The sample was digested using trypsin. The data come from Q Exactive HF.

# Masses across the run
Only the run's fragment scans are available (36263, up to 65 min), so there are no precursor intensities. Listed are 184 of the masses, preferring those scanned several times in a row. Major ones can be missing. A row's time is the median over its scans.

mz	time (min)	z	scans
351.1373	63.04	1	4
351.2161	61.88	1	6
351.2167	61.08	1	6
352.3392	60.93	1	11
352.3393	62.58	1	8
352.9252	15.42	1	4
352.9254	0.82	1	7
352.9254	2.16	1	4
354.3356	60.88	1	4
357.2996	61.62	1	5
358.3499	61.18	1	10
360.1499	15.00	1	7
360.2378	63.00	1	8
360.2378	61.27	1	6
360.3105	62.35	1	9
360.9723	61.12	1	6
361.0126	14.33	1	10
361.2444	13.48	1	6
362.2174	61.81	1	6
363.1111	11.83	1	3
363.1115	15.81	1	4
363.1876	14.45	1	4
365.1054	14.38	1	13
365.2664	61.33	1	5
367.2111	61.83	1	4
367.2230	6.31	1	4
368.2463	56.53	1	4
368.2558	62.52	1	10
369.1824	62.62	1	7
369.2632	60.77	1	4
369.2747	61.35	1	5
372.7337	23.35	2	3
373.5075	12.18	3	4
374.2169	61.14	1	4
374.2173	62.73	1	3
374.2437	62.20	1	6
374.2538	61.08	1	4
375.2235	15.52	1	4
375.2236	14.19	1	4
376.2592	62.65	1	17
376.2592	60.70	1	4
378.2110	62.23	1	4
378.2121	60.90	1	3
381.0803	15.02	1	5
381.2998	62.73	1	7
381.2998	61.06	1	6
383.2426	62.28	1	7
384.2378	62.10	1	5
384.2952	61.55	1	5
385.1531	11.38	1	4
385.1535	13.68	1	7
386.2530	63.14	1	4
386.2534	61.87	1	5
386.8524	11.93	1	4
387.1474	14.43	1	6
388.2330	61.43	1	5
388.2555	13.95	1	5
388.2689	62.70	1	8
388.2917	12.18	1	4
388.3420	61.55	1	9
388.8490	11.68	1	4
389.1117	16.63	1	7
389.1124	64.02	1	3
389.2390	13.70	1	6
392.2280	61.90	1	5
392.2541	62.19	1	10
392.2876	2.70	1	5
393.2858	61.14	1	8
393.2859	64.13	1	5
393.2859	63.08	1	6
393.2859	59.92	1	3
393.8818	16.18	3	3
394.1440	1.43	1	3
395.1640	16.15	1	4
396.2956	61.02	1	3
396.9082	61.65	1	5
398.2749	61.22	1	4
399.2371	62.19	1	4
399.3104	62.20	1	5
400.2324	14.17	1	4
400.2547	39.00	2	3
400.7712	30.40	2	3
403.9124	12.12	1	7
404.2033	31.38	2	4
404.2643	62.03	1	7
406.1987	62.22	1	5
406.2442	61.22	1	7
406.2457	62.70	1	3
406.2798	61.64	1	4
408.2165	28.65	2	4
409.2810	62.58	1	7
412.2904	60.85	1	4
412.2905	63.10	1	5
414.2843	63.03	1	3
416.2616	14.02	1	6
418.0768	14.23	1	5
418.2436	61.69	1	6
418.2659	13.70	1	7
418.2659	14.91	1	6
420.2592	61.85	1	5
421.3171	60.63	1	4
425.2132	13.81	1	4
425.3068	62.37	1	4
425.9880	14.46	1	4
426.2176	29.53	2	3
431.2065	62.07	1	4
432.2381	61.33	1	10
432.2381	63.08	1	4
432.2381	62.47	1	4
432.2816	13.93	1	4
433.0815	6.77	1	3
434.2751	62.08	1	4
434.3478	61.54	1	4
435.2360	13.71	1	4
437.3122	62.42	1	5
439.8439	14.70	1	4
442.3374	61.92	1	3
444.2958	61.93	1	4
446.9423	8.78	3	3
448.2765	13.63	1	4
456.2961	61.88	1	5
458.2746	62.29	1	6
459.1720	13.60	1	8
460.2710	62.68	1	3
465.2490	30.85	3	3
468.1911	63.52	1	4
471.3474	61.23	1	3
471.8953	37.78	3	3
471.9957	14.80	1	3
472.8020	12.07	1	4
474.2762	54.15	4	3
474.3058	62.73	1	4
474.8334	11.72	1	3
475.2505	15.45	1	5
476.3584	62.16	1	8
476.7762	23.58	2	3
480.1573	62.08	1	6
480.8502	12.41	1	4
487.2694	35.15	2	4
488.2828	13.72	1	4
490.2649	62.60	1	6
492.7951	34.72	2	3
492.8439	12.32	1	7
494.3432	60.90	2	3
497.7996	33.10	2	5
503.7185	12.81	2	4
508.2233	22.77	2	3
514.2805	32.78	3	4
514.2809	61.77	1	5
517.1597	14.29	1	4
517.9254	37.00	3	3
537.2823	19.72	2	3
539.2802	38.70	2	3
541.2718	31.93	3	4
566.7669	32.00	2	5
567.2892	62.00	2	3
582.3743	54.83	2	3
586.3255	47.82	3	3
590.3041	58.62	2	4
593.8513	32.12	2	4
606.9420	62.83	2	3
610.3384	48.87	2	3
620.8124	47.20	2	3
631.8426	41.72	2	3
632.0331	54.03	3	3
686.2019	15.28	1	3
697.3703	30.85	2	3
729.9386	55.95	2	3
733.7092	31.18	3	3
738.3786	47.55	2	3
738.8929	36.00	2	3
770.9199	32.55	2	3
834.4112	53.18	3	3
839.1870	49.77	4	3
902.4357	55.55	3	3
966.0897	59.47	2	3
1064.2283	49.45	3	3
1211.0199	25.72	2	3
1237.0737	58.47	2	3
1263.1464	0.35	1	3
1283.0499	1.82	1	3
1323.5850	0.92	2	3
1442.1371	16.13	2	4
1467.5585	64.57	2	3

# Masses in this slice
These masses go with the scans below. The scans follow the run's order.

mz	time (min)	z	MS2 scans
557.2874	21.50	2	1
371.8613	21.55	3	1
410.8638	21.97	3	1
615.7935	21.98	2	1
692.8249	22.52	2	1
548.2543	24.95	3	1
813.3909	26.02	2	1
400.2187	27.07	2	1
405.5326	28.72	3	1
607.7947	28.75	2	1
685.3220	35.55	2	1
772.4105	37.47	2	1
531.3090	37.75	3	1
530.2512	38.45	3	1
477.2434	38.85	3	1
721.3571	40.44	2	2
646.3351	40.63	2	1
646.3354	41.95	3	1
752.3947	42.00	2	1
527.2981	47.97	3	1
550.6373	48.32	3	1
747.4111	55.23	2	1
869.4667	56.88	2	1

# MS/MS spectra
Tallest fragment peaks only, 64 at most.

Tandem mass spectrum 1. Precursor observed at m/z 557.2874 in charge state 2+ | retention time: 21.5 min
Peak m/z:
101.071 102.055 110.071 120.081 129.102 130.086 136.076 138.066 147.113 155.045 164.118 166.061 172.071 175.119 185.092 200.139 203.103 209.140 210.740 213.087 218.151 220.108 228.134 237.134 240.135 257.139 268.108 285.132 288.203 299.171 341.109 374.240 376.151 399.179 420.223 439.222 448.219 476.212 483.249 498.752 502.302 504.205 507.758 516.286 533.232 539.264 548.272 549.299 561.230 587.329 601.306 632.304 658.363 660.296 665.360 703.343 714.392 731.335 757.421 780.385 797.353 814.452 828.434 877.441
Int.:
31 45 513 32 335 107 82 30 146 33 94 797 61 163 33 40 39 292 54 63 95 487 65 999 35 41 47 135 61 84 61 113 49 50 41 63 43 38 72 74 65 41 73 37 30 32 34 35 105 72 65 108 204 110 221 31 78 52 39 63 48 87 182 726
Ions assigned:
mz,ion
110.07,imm. H
129.10,y1-H2O
130.09,y1-NH3
136.08,imm. Y
147.11,y1
185.09,int(PN(deam)-CO)
200.14,y2-H2O
209.14,a2
213.09,int(PN(deam))
218.15,y2
228.13,int(AGV)
237.13,b2
299.17,int(AGVA)
374.24,y4
376.15,int(PN(deam)Y)
399.18,b8++
439.22,y9++
502.30,y6
504.21,int(PN(deam)YGA)
507.76,y10++
548.27,precursor-H2O++
561.23,int(PN(deam)YGAG)
665.36,y7
780.39,y8
797.35,b8
877.44,y9
Peptide matches: {"VHPN(deam)YGAGVAK": "99%"}

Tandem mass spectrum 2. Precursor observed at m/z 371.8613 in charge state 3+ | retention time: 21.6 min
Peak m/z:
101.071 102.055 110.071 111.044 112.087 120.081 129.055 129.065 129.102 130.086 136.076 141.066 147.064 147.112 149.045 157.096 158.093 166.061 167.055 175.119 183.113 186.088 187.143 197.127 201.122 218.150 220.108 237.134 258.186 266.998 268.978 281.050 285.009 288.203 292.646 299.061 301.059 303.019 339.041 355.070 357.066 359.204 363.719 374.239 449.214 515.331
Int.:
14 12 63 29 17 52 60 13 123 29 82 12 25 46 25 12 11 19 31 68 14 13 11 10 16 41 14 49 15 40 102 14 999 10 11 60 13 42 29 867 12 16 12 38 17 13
The same neutral mass as scan 1, in a different charge state and at about the same time. Shared peaks include scan 1's b2, y1, y2 and y4.
Ions assigned:
mz,ion
110.07,imm. H
129.10,y1-H2O
130.09,y1-NH3
136.08,imm. Y
147.11,y1
201.12,y2-NH3
218.15,y2
237.13,b2
374.24,y4
449.21,b4
Peptide matches: {"VHPN(deam)YGAGVAK": "85%", "another sequence or form": "15%"}

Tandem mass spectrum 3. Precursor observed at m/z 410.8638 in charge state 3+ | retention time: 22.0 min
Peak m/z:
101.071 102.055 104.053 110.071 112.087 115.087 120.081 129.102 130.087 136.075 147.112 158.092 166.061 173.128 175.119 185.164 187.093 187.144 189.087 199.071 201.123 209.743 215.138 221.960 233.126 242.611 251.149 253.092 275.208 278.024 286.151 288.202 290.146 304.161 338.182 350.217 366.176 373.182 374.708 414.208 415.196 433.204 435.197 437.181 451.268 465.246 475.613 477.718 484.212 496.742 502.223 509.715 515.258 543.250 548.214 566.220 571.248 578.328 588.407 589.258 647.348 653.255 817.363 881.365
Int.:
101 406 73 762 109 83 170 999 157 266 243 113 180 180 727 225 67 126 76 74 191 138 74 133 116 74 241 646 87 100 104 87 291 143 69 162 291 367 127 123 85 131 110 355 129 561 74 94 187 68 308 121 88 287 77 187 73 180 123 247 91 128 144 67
Ions assigned:
mz,ion
102.06,imm. E
104.05,imm. M
110.07,imm. H
112.09,imm. R-NH3
158.09,y1-NH3
175.12,y1
185.16,a2
233.13,b4++
290.15,y2
350.22,b3
366.18,int(IHN(deam))
373.18,y3-CH4SO
437.18,y3
465.25,b4
477.72,y8-CH4SO++
502.22,y4-CH4SO
509.72,y8++
548.21,y4-H2O
566.22,y4
578.33,b5
589.26,y5-CH4SO
647.35,b6-H2O
653.26,y5
817.36,y7-CH4SO
881.37,y7
Peptide matches: {"VIHN(deam)ISEM(ox)DR": "99%"}

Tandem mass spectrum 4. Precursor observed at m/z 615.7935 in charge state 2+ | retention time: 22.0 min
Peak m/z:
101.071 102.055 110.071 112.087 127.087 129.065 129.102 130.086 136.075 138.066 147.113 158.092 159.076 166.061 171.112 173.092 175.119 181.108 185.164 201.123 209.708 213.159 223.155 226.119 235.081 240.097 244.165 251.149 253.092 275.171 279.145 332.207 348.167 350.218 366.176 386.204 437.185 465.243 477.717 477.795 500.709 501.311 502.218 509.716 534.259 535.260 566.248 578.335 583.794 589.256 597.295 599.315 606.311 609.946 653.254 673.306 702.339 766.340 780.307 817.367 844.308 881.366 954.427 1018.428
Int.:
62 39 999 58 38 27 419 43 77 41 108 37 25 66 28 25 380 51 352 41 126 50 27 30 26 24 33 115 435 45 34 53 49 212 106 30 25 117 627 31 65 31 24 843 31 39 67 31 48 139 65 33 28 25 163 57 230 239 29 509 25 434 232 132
The same neutral mass as scan 3, at another charge and at about the same time. Shared peaks include that scan's b3, b4, b5, y1, y3, y5, y7 and y8++.
Ions assigned:
mz,ion
102.06,imm. E
110.07,imm. H
112.09,imm. R-NH3
158.09,y1-NH3
175.12,y1
185.16,a2
201.12,int(IS)
213.16,b2
223.16,int(IH-CO)
251.15,int(IH)
253.09,int(HN(deam))
332.21,b3-H2O
350.22,b3
366.18,int(IHN(deam))
437.19,y3
465.24,b4
477.72,y8-CH4SO++
500.71,y8-H2O++
509.72,y8++
578.34,b5
583.79,precursor-CH4SO++
589.26,y5-CH4SO
653.25,y5
702.34,y6-CH4SO
766.34,y6
817.37,y7-CH4SO
881.37,y7
954.43,y8-CH4SO
1018.43,y8
Peptide matches: {"VIHN(deam)ISEM(ox)DR": "99%"}

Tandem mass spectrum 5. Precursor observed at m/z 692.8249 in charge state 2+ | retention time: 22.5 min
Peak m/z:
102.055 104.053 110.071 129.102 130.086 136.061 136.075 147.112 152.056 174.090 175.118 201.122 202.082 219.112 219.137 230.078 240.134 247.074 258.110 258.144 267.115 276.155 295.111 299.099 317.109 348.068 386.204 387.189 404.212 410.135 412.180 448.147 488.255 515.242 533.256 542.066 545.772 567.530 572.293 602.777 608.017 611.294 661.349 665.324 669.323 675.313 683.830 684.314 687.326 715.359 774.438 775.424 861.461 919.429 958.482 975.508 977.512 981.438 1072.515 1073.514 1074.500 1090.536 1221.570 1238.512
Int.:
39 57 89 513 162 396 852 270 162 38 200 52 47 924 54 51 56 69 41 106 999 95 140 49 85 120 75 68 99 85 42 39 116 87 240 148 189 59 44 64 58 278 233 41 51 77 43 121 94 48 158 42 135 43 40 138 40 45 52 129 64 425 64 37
Ions assigned:
mz,ion
102.06,imm. E
104.05,imm. M
129.10,y1-H2O
130.09,y1-NH3
136.08,imm. Y
147.11,y1
201.12,int(SL)
202.08,int(NS)
230.08,int(DN)
247.07,int(MD)
258.11,int(EQ)
258.14,y2-H2O
267.12,a2
276.16,y2
295.11,b2
299.10,int(DNS-H2O)
317.11,int(DNS)
386.20,y3-H2O
387.19,y3-NH3
404.21,y3
410.14,b3
448.15,int(MDNS)
488.26,y8++
515.24,y4-H2O
533.26,y4
545.77,y9++
602.78,y10-NH3++
611.29,y10++
661.35,y5
684.31,precursor-NH3++
774.44,y6
861.46,y7
958.48,y8-NH3
975.51,y8
981.44,b8
1072.52,y9-H2O
1073.51,y9-NH3
1090.54,y9
1221.57,y10
Peptide matches: {"YMDNSLKEQEK": "99%"}

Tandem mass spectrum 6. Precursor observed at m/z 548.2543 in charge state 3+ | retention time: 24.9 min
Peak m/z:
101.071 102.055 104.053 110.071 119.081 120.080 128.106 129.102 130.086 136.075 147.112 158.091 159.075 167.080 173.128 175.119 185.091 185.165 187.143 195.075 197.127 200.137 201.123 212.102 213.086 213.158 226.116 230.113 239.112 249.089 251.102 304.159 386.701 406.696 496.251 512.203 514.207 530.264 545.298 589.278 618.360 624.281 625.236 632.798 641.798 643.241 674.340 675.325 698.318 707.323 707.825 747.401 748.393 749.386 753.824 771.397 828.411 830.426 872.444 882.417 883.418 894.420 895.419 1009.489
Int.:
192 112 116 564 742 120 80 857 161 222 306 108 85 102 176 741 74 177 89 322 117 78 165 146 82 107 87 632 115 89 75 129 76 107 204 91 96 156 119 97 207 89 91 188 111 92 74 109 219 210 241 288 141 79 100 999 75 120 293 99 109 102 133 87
Ions assigned:
mz,ion
101.07,imm. Q
102.06,imm. E
104.05,imm. M
110.07,imm. H
158.09,y1-NH3
159.08,int(SA)
175.12,y1
212.10,b2-H2O
213.09,b2-NH3
230.11,b2
239.11,int(HT)
304.16,y2
496.25,y8-H2O++
545.30,y4
589.28,y10-H2O++
632.80,y11-H2O++
641.80,y11++
674.34,y5
698.32,y12-H2O++
707.32,y12++
707.83,y12++ isotope
771.40,y6
872.44,y7
1009.49,y8
Peptide matches: {"TQMSADHTPEQIER": "99%"}

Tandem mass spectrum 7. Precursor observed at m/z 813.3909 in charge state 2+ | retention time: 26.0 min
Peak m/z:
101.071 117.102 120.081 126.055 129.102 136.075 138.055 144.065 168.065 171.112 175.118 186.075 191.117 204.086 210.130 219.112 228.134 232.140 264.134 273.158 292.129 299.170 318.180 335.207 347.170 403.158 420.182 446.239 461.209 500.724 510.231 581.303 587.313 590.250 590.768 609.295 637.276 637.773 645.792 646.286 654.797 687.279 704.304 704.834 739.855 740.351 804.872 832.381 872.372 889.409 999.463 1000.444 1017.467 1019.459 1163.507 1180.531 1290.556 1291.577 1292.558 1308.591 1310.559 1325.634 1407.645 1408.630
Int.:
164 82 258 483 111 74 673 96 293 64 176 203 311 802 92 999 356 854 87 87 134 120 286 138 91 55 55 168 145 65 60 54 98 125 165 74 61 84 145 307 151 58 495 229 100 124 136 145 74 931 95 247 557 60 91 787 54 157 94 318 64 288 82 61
Ions assigned:
mz,ion
101.07,imm. Q
120.08,imm. F
136.08,imm. Y
171.11,int(AV)
175.12,y1
191.12,a2
219.11,b2
228.13,int(VQ)
232.14,y2
264.13,int(QY-CO)
292.13,int(QY)
299.17,int(AVQ)
318.18,b3
347.17,y3
446.24,b4
461.21,y4
500.72,y9-NH3++
581.30,a5
590.25,y5
590.77,y10++
609.30,b5
645.79,y11-H2O++
646.29,y11-NH3++
654.80,y11++
739.86,y13++
740.35,y13++ isotope
804.87,precursor-NH3++
832.38,y7
889.41,y8
999.46,y9-H2O
1000.44,y9-NH3
1017.47,y9
1163.51,y10-NH3
1180.53,y10
1308.59,y11
1407.65,y12
Peptide matches: {"FAVQYQGKNENDGR": "99%"}

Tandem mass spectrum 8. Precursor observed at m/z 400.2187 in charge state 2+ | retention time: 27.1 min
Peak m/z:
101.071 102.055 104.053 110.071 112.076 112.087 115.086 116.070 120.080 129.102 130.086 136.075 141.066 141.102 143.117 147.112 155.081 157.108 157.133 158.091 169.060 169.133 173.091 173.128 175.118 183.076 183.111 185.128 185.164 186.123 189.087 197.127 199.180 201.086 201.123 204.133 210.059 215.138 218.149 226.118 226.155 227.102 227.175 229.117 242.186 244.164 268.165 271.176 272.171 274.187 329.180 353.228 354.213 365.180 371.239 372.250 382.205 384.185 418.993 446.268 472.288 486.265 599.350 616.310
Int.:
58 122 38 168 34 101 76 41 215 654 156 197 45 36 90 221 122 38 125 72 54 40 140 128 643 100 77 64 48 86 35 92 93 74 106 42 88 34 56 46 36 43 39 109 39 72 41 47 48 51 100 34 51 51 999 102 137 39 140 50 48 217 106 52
Ions assigned:
mz,ion
102.06,a1
112.09,imm. R-NH3
157.11,y1-H2O
158.09,y1-NH3
173.09,a2
175.12,y1
183.08,b2-H2O
201.09,b2
274.19,y2
353.23,y3-H2O
354.21,y3-NH3
371.24,y3
486.27,y4
599.35,y5
Peptide matches: {"EALDPVR": "99%"}

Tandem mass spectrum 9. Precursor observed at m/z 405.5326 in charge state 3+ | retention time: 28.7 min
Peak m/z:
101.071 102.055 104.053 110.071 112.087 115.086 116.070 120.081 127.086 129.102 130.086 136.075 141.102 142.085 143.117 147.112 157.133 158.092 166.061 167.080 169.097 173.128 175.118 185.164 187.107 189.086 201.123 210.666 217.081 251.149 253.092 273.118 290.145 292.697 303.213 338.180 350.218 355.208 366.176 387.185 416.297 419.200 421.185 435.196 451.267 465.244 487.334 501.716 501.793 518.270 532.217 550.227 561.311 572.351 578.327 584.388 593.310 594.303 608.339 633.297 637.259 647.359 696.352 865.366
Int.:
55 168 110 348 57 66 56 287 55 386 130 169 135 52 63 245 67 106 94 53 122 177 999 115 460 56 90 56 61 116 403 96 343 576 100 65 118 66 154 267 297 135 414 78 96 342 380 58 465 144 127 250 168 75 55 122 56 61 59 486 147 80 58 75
Compared with scan 3, the neutral mass is about 15.99 Da lighter. Recurring here: that scan's b3, b4, b5, y1 and y2. Shifted by that mass, divided by the ion's charge: scan 3's y3 to 421.19, y4 to 550.23, y5 to 637.26, y7 to 865.37, y8++ to 501.72.
Ions assigned:
mz,ion
102.06,imm. E
104.05,imm. M
110.07,imm. H
112.09,imm. R-NH3
158.09,y1-NH3
175.12,y1
185.16,a2
273.12,y2-NH3
290.15,y2
350.22,b3
366.18,int(IHN(deam))
421.19,y3
465.24,b4
501.72,y8++
532.22,y4-H2O
550.23,y4
578.33,b5
637.26,y5
865.37,y7
Peptide matches: {"VIHN(deam)ISEMDR": "99%"}

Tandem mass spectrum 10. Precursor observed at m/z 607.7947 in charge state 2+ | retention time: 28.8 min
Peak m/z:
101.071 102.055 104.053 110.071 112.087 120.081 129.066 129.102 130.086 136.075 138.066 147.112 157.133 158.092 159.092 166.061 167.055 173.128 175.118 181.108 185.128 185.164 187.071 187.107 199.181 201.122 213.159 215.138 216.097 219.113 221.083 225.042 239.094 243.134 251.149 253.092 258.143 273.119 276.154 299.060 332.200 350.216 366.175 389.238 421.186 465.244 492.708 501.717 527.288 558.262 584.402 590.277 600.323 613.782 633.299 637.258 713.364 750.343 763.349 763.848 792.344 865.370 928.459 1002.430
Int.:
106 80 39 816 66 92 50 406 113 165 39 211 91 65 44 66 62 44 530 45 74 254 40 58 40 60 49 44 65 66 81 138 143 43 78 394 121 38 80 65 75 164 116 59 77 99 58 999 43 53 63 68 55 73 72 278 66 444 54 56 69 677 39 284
Same neutral mass as scan 9, at another charge and at about the same time. Shared peaks include that scan's b3, b4, y1, y3, y5, y7 and y8++.
Ions assigned:
mz,ion
102.06,imm. E
104.05,imm. M
110.07,imm. H
112.09,imm. R-NH3
158.09,y1-NH3
173.13,int(IS-CO)
175.12,y1
185.16,a2
201.12,int(IS)
213.16,b2
251.15,int(IH)
253.09,int(HN(deam))
273.12,y2-NH3
350.22,b3
366.18,int(IHN(deam))
421.19,y3
465.24,b4
492.71,y8-H2O++
501.72,y8++
558.26,y9++
637.26,y5
750.34,y6
865.37,y7
1002.43,y8
Peptide matches: {"VIHN(deam)ISEMDR": "99%"}

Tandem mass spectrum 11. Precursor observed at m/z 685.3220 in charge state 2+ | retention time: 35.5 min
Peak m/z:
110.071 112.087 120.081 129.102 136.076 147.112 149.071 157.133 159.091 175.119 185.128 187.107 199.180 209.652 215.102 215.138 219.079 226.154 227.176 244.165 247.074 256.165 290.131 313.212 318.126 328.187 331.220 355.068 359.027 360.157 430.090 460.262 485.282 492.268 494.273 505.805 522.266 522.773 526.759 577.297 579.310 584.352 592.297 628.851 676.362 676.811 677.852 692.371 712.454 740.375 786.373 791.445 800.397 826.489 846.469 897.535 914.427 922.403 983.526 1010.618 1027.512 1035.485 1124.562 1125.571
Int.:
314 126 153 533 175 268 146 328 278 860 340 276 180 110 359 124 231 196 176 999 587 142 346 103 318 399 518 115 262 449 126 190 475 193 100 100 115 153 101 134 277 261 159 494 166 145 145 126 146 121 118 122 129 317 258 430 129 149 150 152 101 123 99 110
Ions assigned:
mz,ion
112.09,imm. R-NH3
136.08,imm. Y
159.09,imm. W
175.12,y1
290.13,a2
313.21,y2-H2O
318.13,b2
331.22,y2
526.76,y9++
676.81,precursor-NH3++
922.40,y8-NH3
1035.49,y9-NH3
Peptide matches: {"WMISEGYGDRR": "90%"}
Another precursor seems to contribute: ALAEHGIVFGEPK/2 at m/z 684.37, with y1 147.11, b2 185.13, y2 244.17, b3 256.17, b5 522.27, y5 577.30, y6 676.36, b7 692.37, b8 791.45, y8 846.47, y9 983.53

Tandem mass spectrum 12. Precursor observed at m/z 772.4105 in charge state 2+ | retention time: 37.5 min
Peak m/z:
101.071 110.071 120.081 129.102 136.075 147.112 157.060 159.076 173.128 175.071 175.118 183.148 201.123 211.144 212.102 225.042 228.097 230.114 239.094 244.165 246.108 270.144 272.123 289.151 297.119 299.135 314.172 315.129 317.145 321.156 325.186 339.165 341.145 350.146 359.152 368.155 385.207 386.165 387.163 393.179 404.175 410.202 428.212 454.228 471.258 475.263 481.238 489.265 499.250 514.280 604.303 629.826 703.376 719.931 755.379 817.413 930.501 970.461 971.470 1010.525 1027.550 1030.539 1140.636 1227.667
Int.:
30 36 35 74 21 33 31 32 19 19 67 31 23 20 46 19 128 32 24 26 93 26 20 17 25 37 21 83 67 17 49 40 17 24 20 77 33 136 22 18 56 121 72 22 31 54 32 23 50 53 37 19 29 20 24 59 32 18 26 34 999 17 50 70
Ions assigned:
mz,ion
101.07,imm. Q
157.06,b2-H2O
159.08,int(SA)
173.13,int(SI-CO)
175.07,b2
175.12,y1
183.15,int(IP-CO)
201.12,int(SI)
211.14,int(IP)
212.10,int(QT-H2O)
228.10,b3-H2O
230.11,int(QT)
246.11,b3
289.15,a4
299.14,b4-H2O
317.15,b4
325.19,int(PLN)
386.17,b5-H2O
404.18,b5
428.21,int(VEAQ)
475.26,y4
499.25,b6-H2O
514.28,y9++
604.30,y5
703.38,y6
817.41,y7
930.50,y8
1010.53,y9-NH3
1027.55,y9
1140.64,y10
1227.67,y11
Peptide matches: {"SSAASIPLNVEAQTR": "99%"}

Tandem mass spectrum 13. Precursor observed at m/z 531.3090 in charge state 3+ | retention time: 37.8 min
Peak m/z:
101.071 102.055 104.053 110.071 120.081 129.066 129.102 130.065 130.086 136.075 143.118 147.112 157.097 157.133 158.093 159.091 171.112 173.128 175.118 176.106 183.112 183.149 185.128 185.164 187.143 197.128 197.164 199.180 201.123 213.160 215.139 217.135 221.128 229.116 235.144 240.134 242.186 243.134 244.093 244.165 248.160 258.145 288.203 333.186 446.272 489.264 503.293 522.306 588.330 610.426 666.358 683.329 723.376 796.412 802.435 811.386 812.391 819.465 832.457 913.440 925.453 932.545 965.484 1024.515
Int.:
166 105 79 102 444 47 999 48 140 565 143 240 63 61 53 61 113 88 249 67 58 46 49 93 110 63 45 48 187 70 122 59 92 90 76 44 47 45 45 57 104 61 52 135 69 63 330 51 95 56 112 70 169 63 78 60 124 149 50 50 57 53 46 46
Ions assigned:
mz,ion
136.08,imm. Y
158.09,y1-NH3
175.12,y1
333.19,y3
446.27,y4
503.29,y5
610.43,b6
666.36,y6
723.38,y7
Peptide matches: {"KVLVIGASTGYGLASR": "90%"}

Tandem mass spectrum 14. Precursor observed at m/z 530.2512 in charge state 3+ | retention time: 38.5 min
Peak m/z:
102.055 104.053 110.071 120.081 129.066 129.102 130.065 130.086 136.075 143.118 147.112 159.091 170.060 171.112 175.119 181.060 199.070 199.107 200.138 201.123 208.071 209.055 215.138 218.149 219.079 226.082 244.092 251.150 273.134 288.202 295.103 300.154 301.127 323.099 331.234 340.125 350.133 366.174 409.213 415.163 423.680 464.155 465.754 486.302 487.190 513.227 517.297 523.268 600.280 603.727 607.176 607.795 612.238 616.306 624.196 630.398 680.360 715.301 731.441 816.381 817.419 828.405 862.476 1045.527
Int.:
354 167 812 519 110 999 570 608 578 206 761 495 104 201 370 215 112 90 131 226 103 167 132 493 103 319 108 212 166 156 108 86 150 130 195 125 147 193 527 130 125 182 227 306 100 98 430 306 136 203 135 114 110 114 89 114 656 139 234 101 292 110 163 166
Ions assigned: no assignments
Peptide matches: no confident match

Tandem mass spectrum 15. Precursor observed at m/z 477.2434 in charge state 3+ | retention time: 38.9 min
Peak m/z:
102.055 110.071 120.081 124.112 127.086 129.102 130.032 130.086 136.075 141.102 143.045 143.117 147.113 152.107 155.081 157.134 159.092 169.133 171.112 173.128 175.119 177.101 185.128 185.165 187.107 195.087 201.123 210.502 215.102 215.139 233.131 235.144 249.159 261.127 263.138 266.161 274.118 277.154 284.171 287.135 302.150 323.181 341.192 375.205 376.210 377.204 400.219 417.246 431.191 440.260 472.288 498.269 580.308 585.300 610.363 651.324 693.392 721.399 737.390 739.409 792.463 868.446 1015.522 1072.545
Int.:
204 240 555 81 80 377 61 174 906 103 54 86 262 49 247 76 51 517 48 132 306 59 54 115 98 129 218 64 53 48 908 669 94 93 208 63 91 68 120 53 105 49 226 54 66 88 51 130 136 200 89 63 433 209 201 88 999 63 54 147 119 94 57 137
Ions assigned:
mz,ion
102.06,imm. E
110.07,imm. H
120.08,imm. F
129.10,y1-H2O
130.09,y1-NH3
147.11,y1
233.13,a2
261.13,b2
266.16,y2-H2O
284.17,y2
302.15,int(PGF)
323.18,y3-H2O
341.19,y3
431.19,int(PGFE)
440.26,y4
498.27,b5-CH4SO
585.30,y11++
610.36,y6
721.40,y7-H2O
739.41,y7
868.45,y8
1015.52,y9
1072.55,y10
Peptide matches: {"M(ox)IPGFEEGLVGHK": "99%"}

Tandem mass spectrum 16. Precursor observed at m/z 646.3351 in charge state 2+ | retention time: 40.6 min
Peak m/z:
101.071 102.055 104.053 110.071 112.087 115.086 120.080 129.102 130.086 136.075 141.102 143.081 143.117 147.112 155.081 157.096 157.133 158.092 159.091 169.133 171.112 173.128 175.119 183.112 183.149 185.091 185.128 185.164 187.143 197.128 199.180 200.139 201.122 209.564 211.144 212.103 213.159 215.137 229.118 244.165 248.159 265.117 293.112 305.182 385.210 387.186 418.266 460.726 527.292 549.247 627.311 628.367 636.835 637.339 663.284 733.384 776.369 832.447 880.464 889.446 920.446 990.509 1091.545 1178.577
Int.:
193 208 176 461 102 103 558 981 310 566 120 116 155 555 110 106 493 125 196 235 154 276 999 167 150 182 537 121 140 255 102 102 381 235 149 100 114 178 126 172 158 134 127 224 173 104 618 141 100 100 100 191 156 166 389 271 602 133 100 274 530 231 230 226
Ions assigned:
mz,ion
102.06,imm. E
104.05,imm. M
112.09,imm. R-NH3
158.09,y1-NH3
173.13,a2
175.12,y1
183.11,b2-H2O
201.12,b2
385.21,b4-H2O
549.25,y4
663.28,y5
776.37,y6
889.45,y7
990.51,y8
1091.55,y9
1178.58,y10
Peptide matches: {"ISTTLLNNMER": "99%"}

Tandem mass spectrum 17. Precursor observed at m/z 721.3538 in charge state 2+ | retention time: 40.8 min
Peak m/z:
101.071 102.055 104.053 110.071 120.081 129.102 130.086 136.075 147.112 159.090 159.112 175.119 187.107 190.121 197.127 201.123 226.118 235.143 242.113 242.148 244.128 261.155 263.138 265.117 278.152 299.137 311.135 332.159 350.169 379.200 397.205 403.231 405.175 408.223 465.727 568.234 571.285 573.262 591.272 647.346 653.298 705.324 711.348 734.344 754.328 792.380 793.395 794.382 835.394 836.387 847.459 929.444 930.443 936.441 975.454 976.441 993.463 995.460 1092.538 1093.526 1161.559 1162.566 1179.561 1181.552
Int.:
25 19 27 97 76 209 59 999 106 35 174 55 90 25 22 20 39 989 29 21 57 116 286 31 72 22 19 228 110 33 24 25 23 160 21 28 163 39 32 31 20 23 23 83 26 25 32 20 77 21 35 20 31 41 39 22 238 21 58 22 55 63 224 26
Ions assigned:
mz,ion
120.08,imm. F
129.10,y1-H2O
130.09,y1-NH3
136.08,imm. Y
147.11,y1
159.11,int(VS-CO)
187.11,int(VS)
235.14,a2
244.13,y2-NH3
261.16,y2
263.14,b2
265.12,int(TY)
311.14,int(YF)
332.16,b3-H2O
350.17,b3
408.22,y3
571.29,y4
734.34,y5
835.39,y6
936.44,y7
975.45,y8-H2O
976.44,y8-NH3
993.46,y8
1092.54,y9
1161.56,y10-H2O
1162.57,y10-H2O isotope
1179.56,y10
1181.55,b10
Peptide matches: {"YVSVGTTYYFNK": "99%"}

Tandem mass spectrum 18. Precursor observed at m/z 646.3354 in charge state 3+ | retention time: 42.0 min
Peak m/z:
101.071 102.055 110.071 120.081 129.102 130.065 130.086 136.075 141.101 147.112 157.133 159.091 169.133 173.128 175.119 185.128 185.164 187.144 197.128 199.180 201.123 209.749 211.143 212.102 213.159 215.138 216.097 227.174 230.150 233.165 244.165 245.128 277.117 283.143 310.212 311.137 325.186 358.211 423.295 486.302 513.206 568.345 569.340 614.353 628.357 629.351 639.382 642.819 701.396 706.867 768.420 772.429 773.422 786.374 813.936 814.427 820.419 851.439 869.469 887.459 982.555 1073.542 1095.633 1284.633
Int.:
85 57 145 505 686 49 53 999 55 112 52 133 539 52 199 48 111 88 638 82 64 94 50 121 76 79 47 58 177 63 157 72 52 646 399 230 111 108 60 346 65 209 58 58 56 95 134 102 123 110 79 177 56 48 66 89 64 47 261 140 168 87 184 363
Ions assigned:
mz,ion
101.07,imm. Q
120.08,imm. F
136.08,imm. Y
159.09,imm. W
175.12,y1
187.14,int(IT-CO)
197.13,int(IT-H2O)
211.14,int(PL)
212.10,int(PN)
215.14,int(IT)
216.10,int(SQ)
230.15,int(TK)
283.14,a2
311.14,b2
486.30,y4
513.21,int(PNWD)
614.35,y5
642.82,y11++
701.40,y6
706.87,y12++
772.43,y7
813.94,y14++
887.46,y8
1073.54,y9
1284.63,y11
Peptide matches: {"YFITKPNWDASQPLTR": "99%"}

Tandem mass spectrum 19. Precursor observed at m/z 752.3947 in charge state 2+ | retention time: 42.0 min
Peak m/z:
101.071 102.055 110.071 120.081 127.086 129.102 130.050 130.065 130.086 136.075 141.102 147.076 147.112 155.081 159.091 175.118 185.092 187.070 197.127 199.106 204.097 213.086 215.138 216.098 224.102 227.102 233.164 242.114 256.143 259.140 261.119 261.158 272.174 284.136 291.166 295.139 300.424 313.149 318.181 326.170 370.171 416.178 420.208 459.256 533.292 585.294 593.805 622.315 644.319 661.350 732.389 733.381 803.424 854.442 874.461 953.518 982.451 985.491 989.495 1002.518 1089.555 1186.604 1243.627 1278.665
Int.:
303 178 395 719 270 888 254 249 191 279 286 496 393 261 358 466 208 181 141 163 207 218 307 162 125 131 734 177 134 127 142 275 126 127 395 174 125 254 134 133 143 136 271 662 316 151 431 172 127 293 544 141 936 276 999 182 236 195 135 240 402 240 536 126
Ions assigned:
mz,ion
101.07,imm. Q
102.06,imm. E
120.08,imm. F
127.09,int(GP-CO)
129.10,y1-H2O
130.09,y1-NH3
147.11,y1
155.08,int(GP)
185.09,int(PS)
187.07,int(EG)
216.10,int(SQ)
224.10,int(GPS-H2O)
233.16,a2
242.11,int(GPS)
261.16,b2
291.17,y3
295.14,int(PSQ-H2O)
313.15,int(PSQ)
318.18,b3
370.17,int(GPSQ)
420.21,y4
533.29,y5
585.29,y12-NH3++
593.81,y12++
622.32,y13++
644.32,y6-NH3
661.35,y6
732.39,y7
803.42,y8
874.46,y9
985.49,y10-NH3
1002.52,y10
1089.56,y11
1186.60,y12
1243.63,y13
Peptide matches: {"IFGPSQAAAQLEGSK": "99%"}

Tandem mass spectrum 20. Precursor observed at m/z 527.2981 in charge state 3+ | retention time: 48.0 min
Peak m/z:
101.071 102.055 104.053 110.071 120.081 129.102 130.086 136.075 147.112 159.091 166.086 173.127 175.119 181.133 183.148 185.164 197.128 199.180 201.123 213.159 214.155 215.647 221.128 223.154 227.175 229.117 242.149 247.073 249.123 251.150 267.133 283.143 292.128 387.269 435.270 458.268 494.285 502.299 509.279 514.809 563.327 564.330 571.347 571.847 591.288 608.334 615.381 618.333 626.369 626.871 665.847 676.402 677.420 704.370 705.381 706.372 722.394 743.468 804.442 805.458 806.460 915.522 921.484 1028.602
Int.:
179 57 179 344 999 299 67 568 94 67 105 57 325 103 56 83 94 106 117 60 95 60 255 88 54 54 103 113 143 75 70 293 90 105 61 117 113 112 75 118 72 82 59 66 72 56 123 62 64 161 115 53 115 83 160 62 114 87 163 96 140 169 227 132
Ions assigned:
mz,ion
101.07,imm. Q
120.08,imm. F
136.08,imm. Y
175.12,y1
185.16,int(IV-CO)
199.18,int(LL-CO)
201.12,int(LN(deam)-CO)
213.16,int(IV)
214.16,int(QL-CO)
227.18,int(LL)
229.12,int(LN(deam))
242.15,int(QL)
283.14,a2
292.13,int(YQ)
387.27,y3
458.27,y8++
502.30,y4
514.81,y9++
571.35,y10++
571.85,y10++ isotope
615.38,y5
626.37,y11-H2O++
626.87,y11-NH3++
704.37,b6-H2O
722.39,b6
743.47,y6
915.52,y8
1028.60,y9
Peptide matches: {"FYQLLGDKLN(deam)IVR": "99%"}

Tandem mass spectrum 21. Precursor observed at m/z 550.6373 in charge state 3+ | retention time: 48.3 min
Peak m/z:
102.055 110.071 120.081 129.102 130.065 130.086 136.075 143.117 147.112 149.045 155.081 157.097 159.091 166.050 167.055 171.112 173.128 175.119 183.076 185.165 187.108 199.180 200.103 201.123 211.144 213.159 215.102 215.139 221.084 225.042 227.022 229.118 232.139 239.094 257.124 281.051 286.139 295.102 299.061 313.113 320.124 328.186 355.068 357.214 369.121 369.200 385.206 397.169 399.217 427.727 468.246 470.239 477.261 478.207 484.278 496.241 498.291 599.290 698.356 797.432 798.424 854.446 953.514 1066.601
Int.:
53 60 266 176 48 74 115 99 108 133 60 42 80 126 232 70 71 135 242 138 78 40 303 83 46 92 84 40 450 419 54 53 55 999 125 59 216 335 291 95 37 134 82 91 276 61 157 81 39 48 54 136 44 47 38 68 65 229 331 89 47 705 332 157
Ions assigned:
mz,ion
102.06,imm. E
110.07,imm. H
175.12,y1
183.08,b2-NH3
200.10,b2
232.14,y2
257.12,b3
286.14,int(GLN(deam))
328.19,int(LN(deam)V)
369.20,y3
385.21,int(GLN(deam)V)
399.22,y7++
427.73,y8++
477.26,y9++
599.29,y5
698.36,y6
797.43,y7
854.45,y8
953.51,y9
1066.60,y10
Peptide matches: {"AQGLN(deam)VLVGVVETHGR": "90%"}

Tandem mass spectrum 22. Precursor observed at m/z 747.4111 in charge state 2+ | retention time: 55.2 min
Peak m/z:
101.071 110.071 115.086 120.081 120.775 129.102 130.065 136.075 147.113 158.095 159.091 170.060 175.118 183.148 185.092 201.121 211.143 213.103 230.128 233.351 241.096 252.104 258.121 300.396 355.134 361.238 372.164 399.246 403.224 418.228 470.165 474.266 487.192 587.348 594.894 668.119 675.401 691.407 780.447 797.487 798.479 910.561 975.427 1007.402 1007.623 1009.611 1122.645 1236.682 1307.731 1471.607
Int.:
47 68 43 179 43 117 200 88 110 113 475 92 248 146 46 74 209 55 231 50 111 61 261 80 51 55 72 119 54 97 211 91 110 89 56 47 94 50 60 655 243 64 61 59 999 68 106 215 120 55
Ions assigned:
mz,ion
158.10,y1-NH3
159.09,imm. W
175.12,y1
183.15,int(PL-CO)
211.14,int(PL)
230.13,a2
258.12,b2
355.13,b3-NH3
372.16,b3
399.25,y7++
403.22,y3
470.17,b4-NH3
474.27,y4
487.19,b4
587.35,y5
780.45,y7-NH3
797.49,y7
910.56,y8
1007.62,y9
1122.65,y10
1236.68,y11
1307.73,y12
Peptide matches: {"WANDPLPIIALDR": "99%"}

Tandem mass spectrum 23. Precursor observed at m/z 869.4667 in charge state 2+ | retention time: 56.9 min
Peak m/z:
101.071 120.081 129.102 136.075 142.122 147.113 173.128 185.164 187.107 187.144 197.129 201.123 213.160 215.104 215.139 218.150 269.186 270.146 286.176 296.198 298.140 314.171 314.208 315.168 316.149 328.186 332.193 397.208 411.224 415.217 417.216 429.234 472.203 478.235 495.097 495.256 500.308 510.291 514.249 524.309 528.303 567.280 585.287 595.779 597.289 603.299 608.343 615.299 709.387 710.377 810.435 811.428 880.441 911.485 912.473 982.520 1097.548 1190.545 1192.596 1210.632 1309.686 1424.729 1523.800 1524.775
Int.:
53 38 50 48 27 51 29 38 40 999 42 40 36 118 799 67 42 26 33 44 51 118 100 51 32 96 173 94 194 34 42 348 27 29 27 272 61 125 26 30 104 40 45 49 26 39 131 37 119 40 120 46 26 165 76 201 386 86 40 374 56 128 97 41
Ions assigned: no assignments
Peptide matches: unidentified

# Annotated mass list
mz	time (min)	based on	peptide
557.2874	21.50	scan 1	VHPN(deam)YGAGVAK
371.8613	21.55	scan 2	VHPN(deam)YGAGVAK
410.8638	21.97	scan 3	VIHN(deam)ISEM(ox)DR
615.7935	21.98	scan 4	VIHN(deam)ISEM(ox)DR
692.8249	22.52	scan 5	YMDNSLKEQEK
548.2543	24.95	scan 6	TQMSADHTPEQIER
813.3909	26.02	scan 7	FAVQYQGKNENDGR
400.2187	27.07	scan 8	EALDPVR
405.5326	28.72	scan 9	VIHN(deam)ISEMDR
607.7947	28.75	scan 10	VIHN(deam)ISEMDR
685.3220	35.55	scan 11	WMISEGYGDRR
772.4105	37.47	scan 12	SSAASIPLNVEAQTR
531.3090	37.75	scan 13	KVLVIGASTGYGLASR
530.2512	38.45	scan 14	unlabelled
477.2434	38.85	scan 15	M(ox)IPGFEEGLVGHK
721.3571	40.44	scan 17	YVSVGTTYYFNK
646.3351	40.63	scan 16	ISTTLLNNMER
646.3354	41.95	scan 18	YFITKPNWDASQPLTR
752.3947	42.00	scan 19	IFGPSQAAAQLEGSK
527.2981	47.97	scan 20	FYQLLGDKLN(deam)IVR
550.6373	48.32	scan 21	AQGLN(deam)VLVGVVETHGR
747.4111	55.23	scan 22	WANDPLPIIALDR
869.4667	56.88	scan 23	unlabelled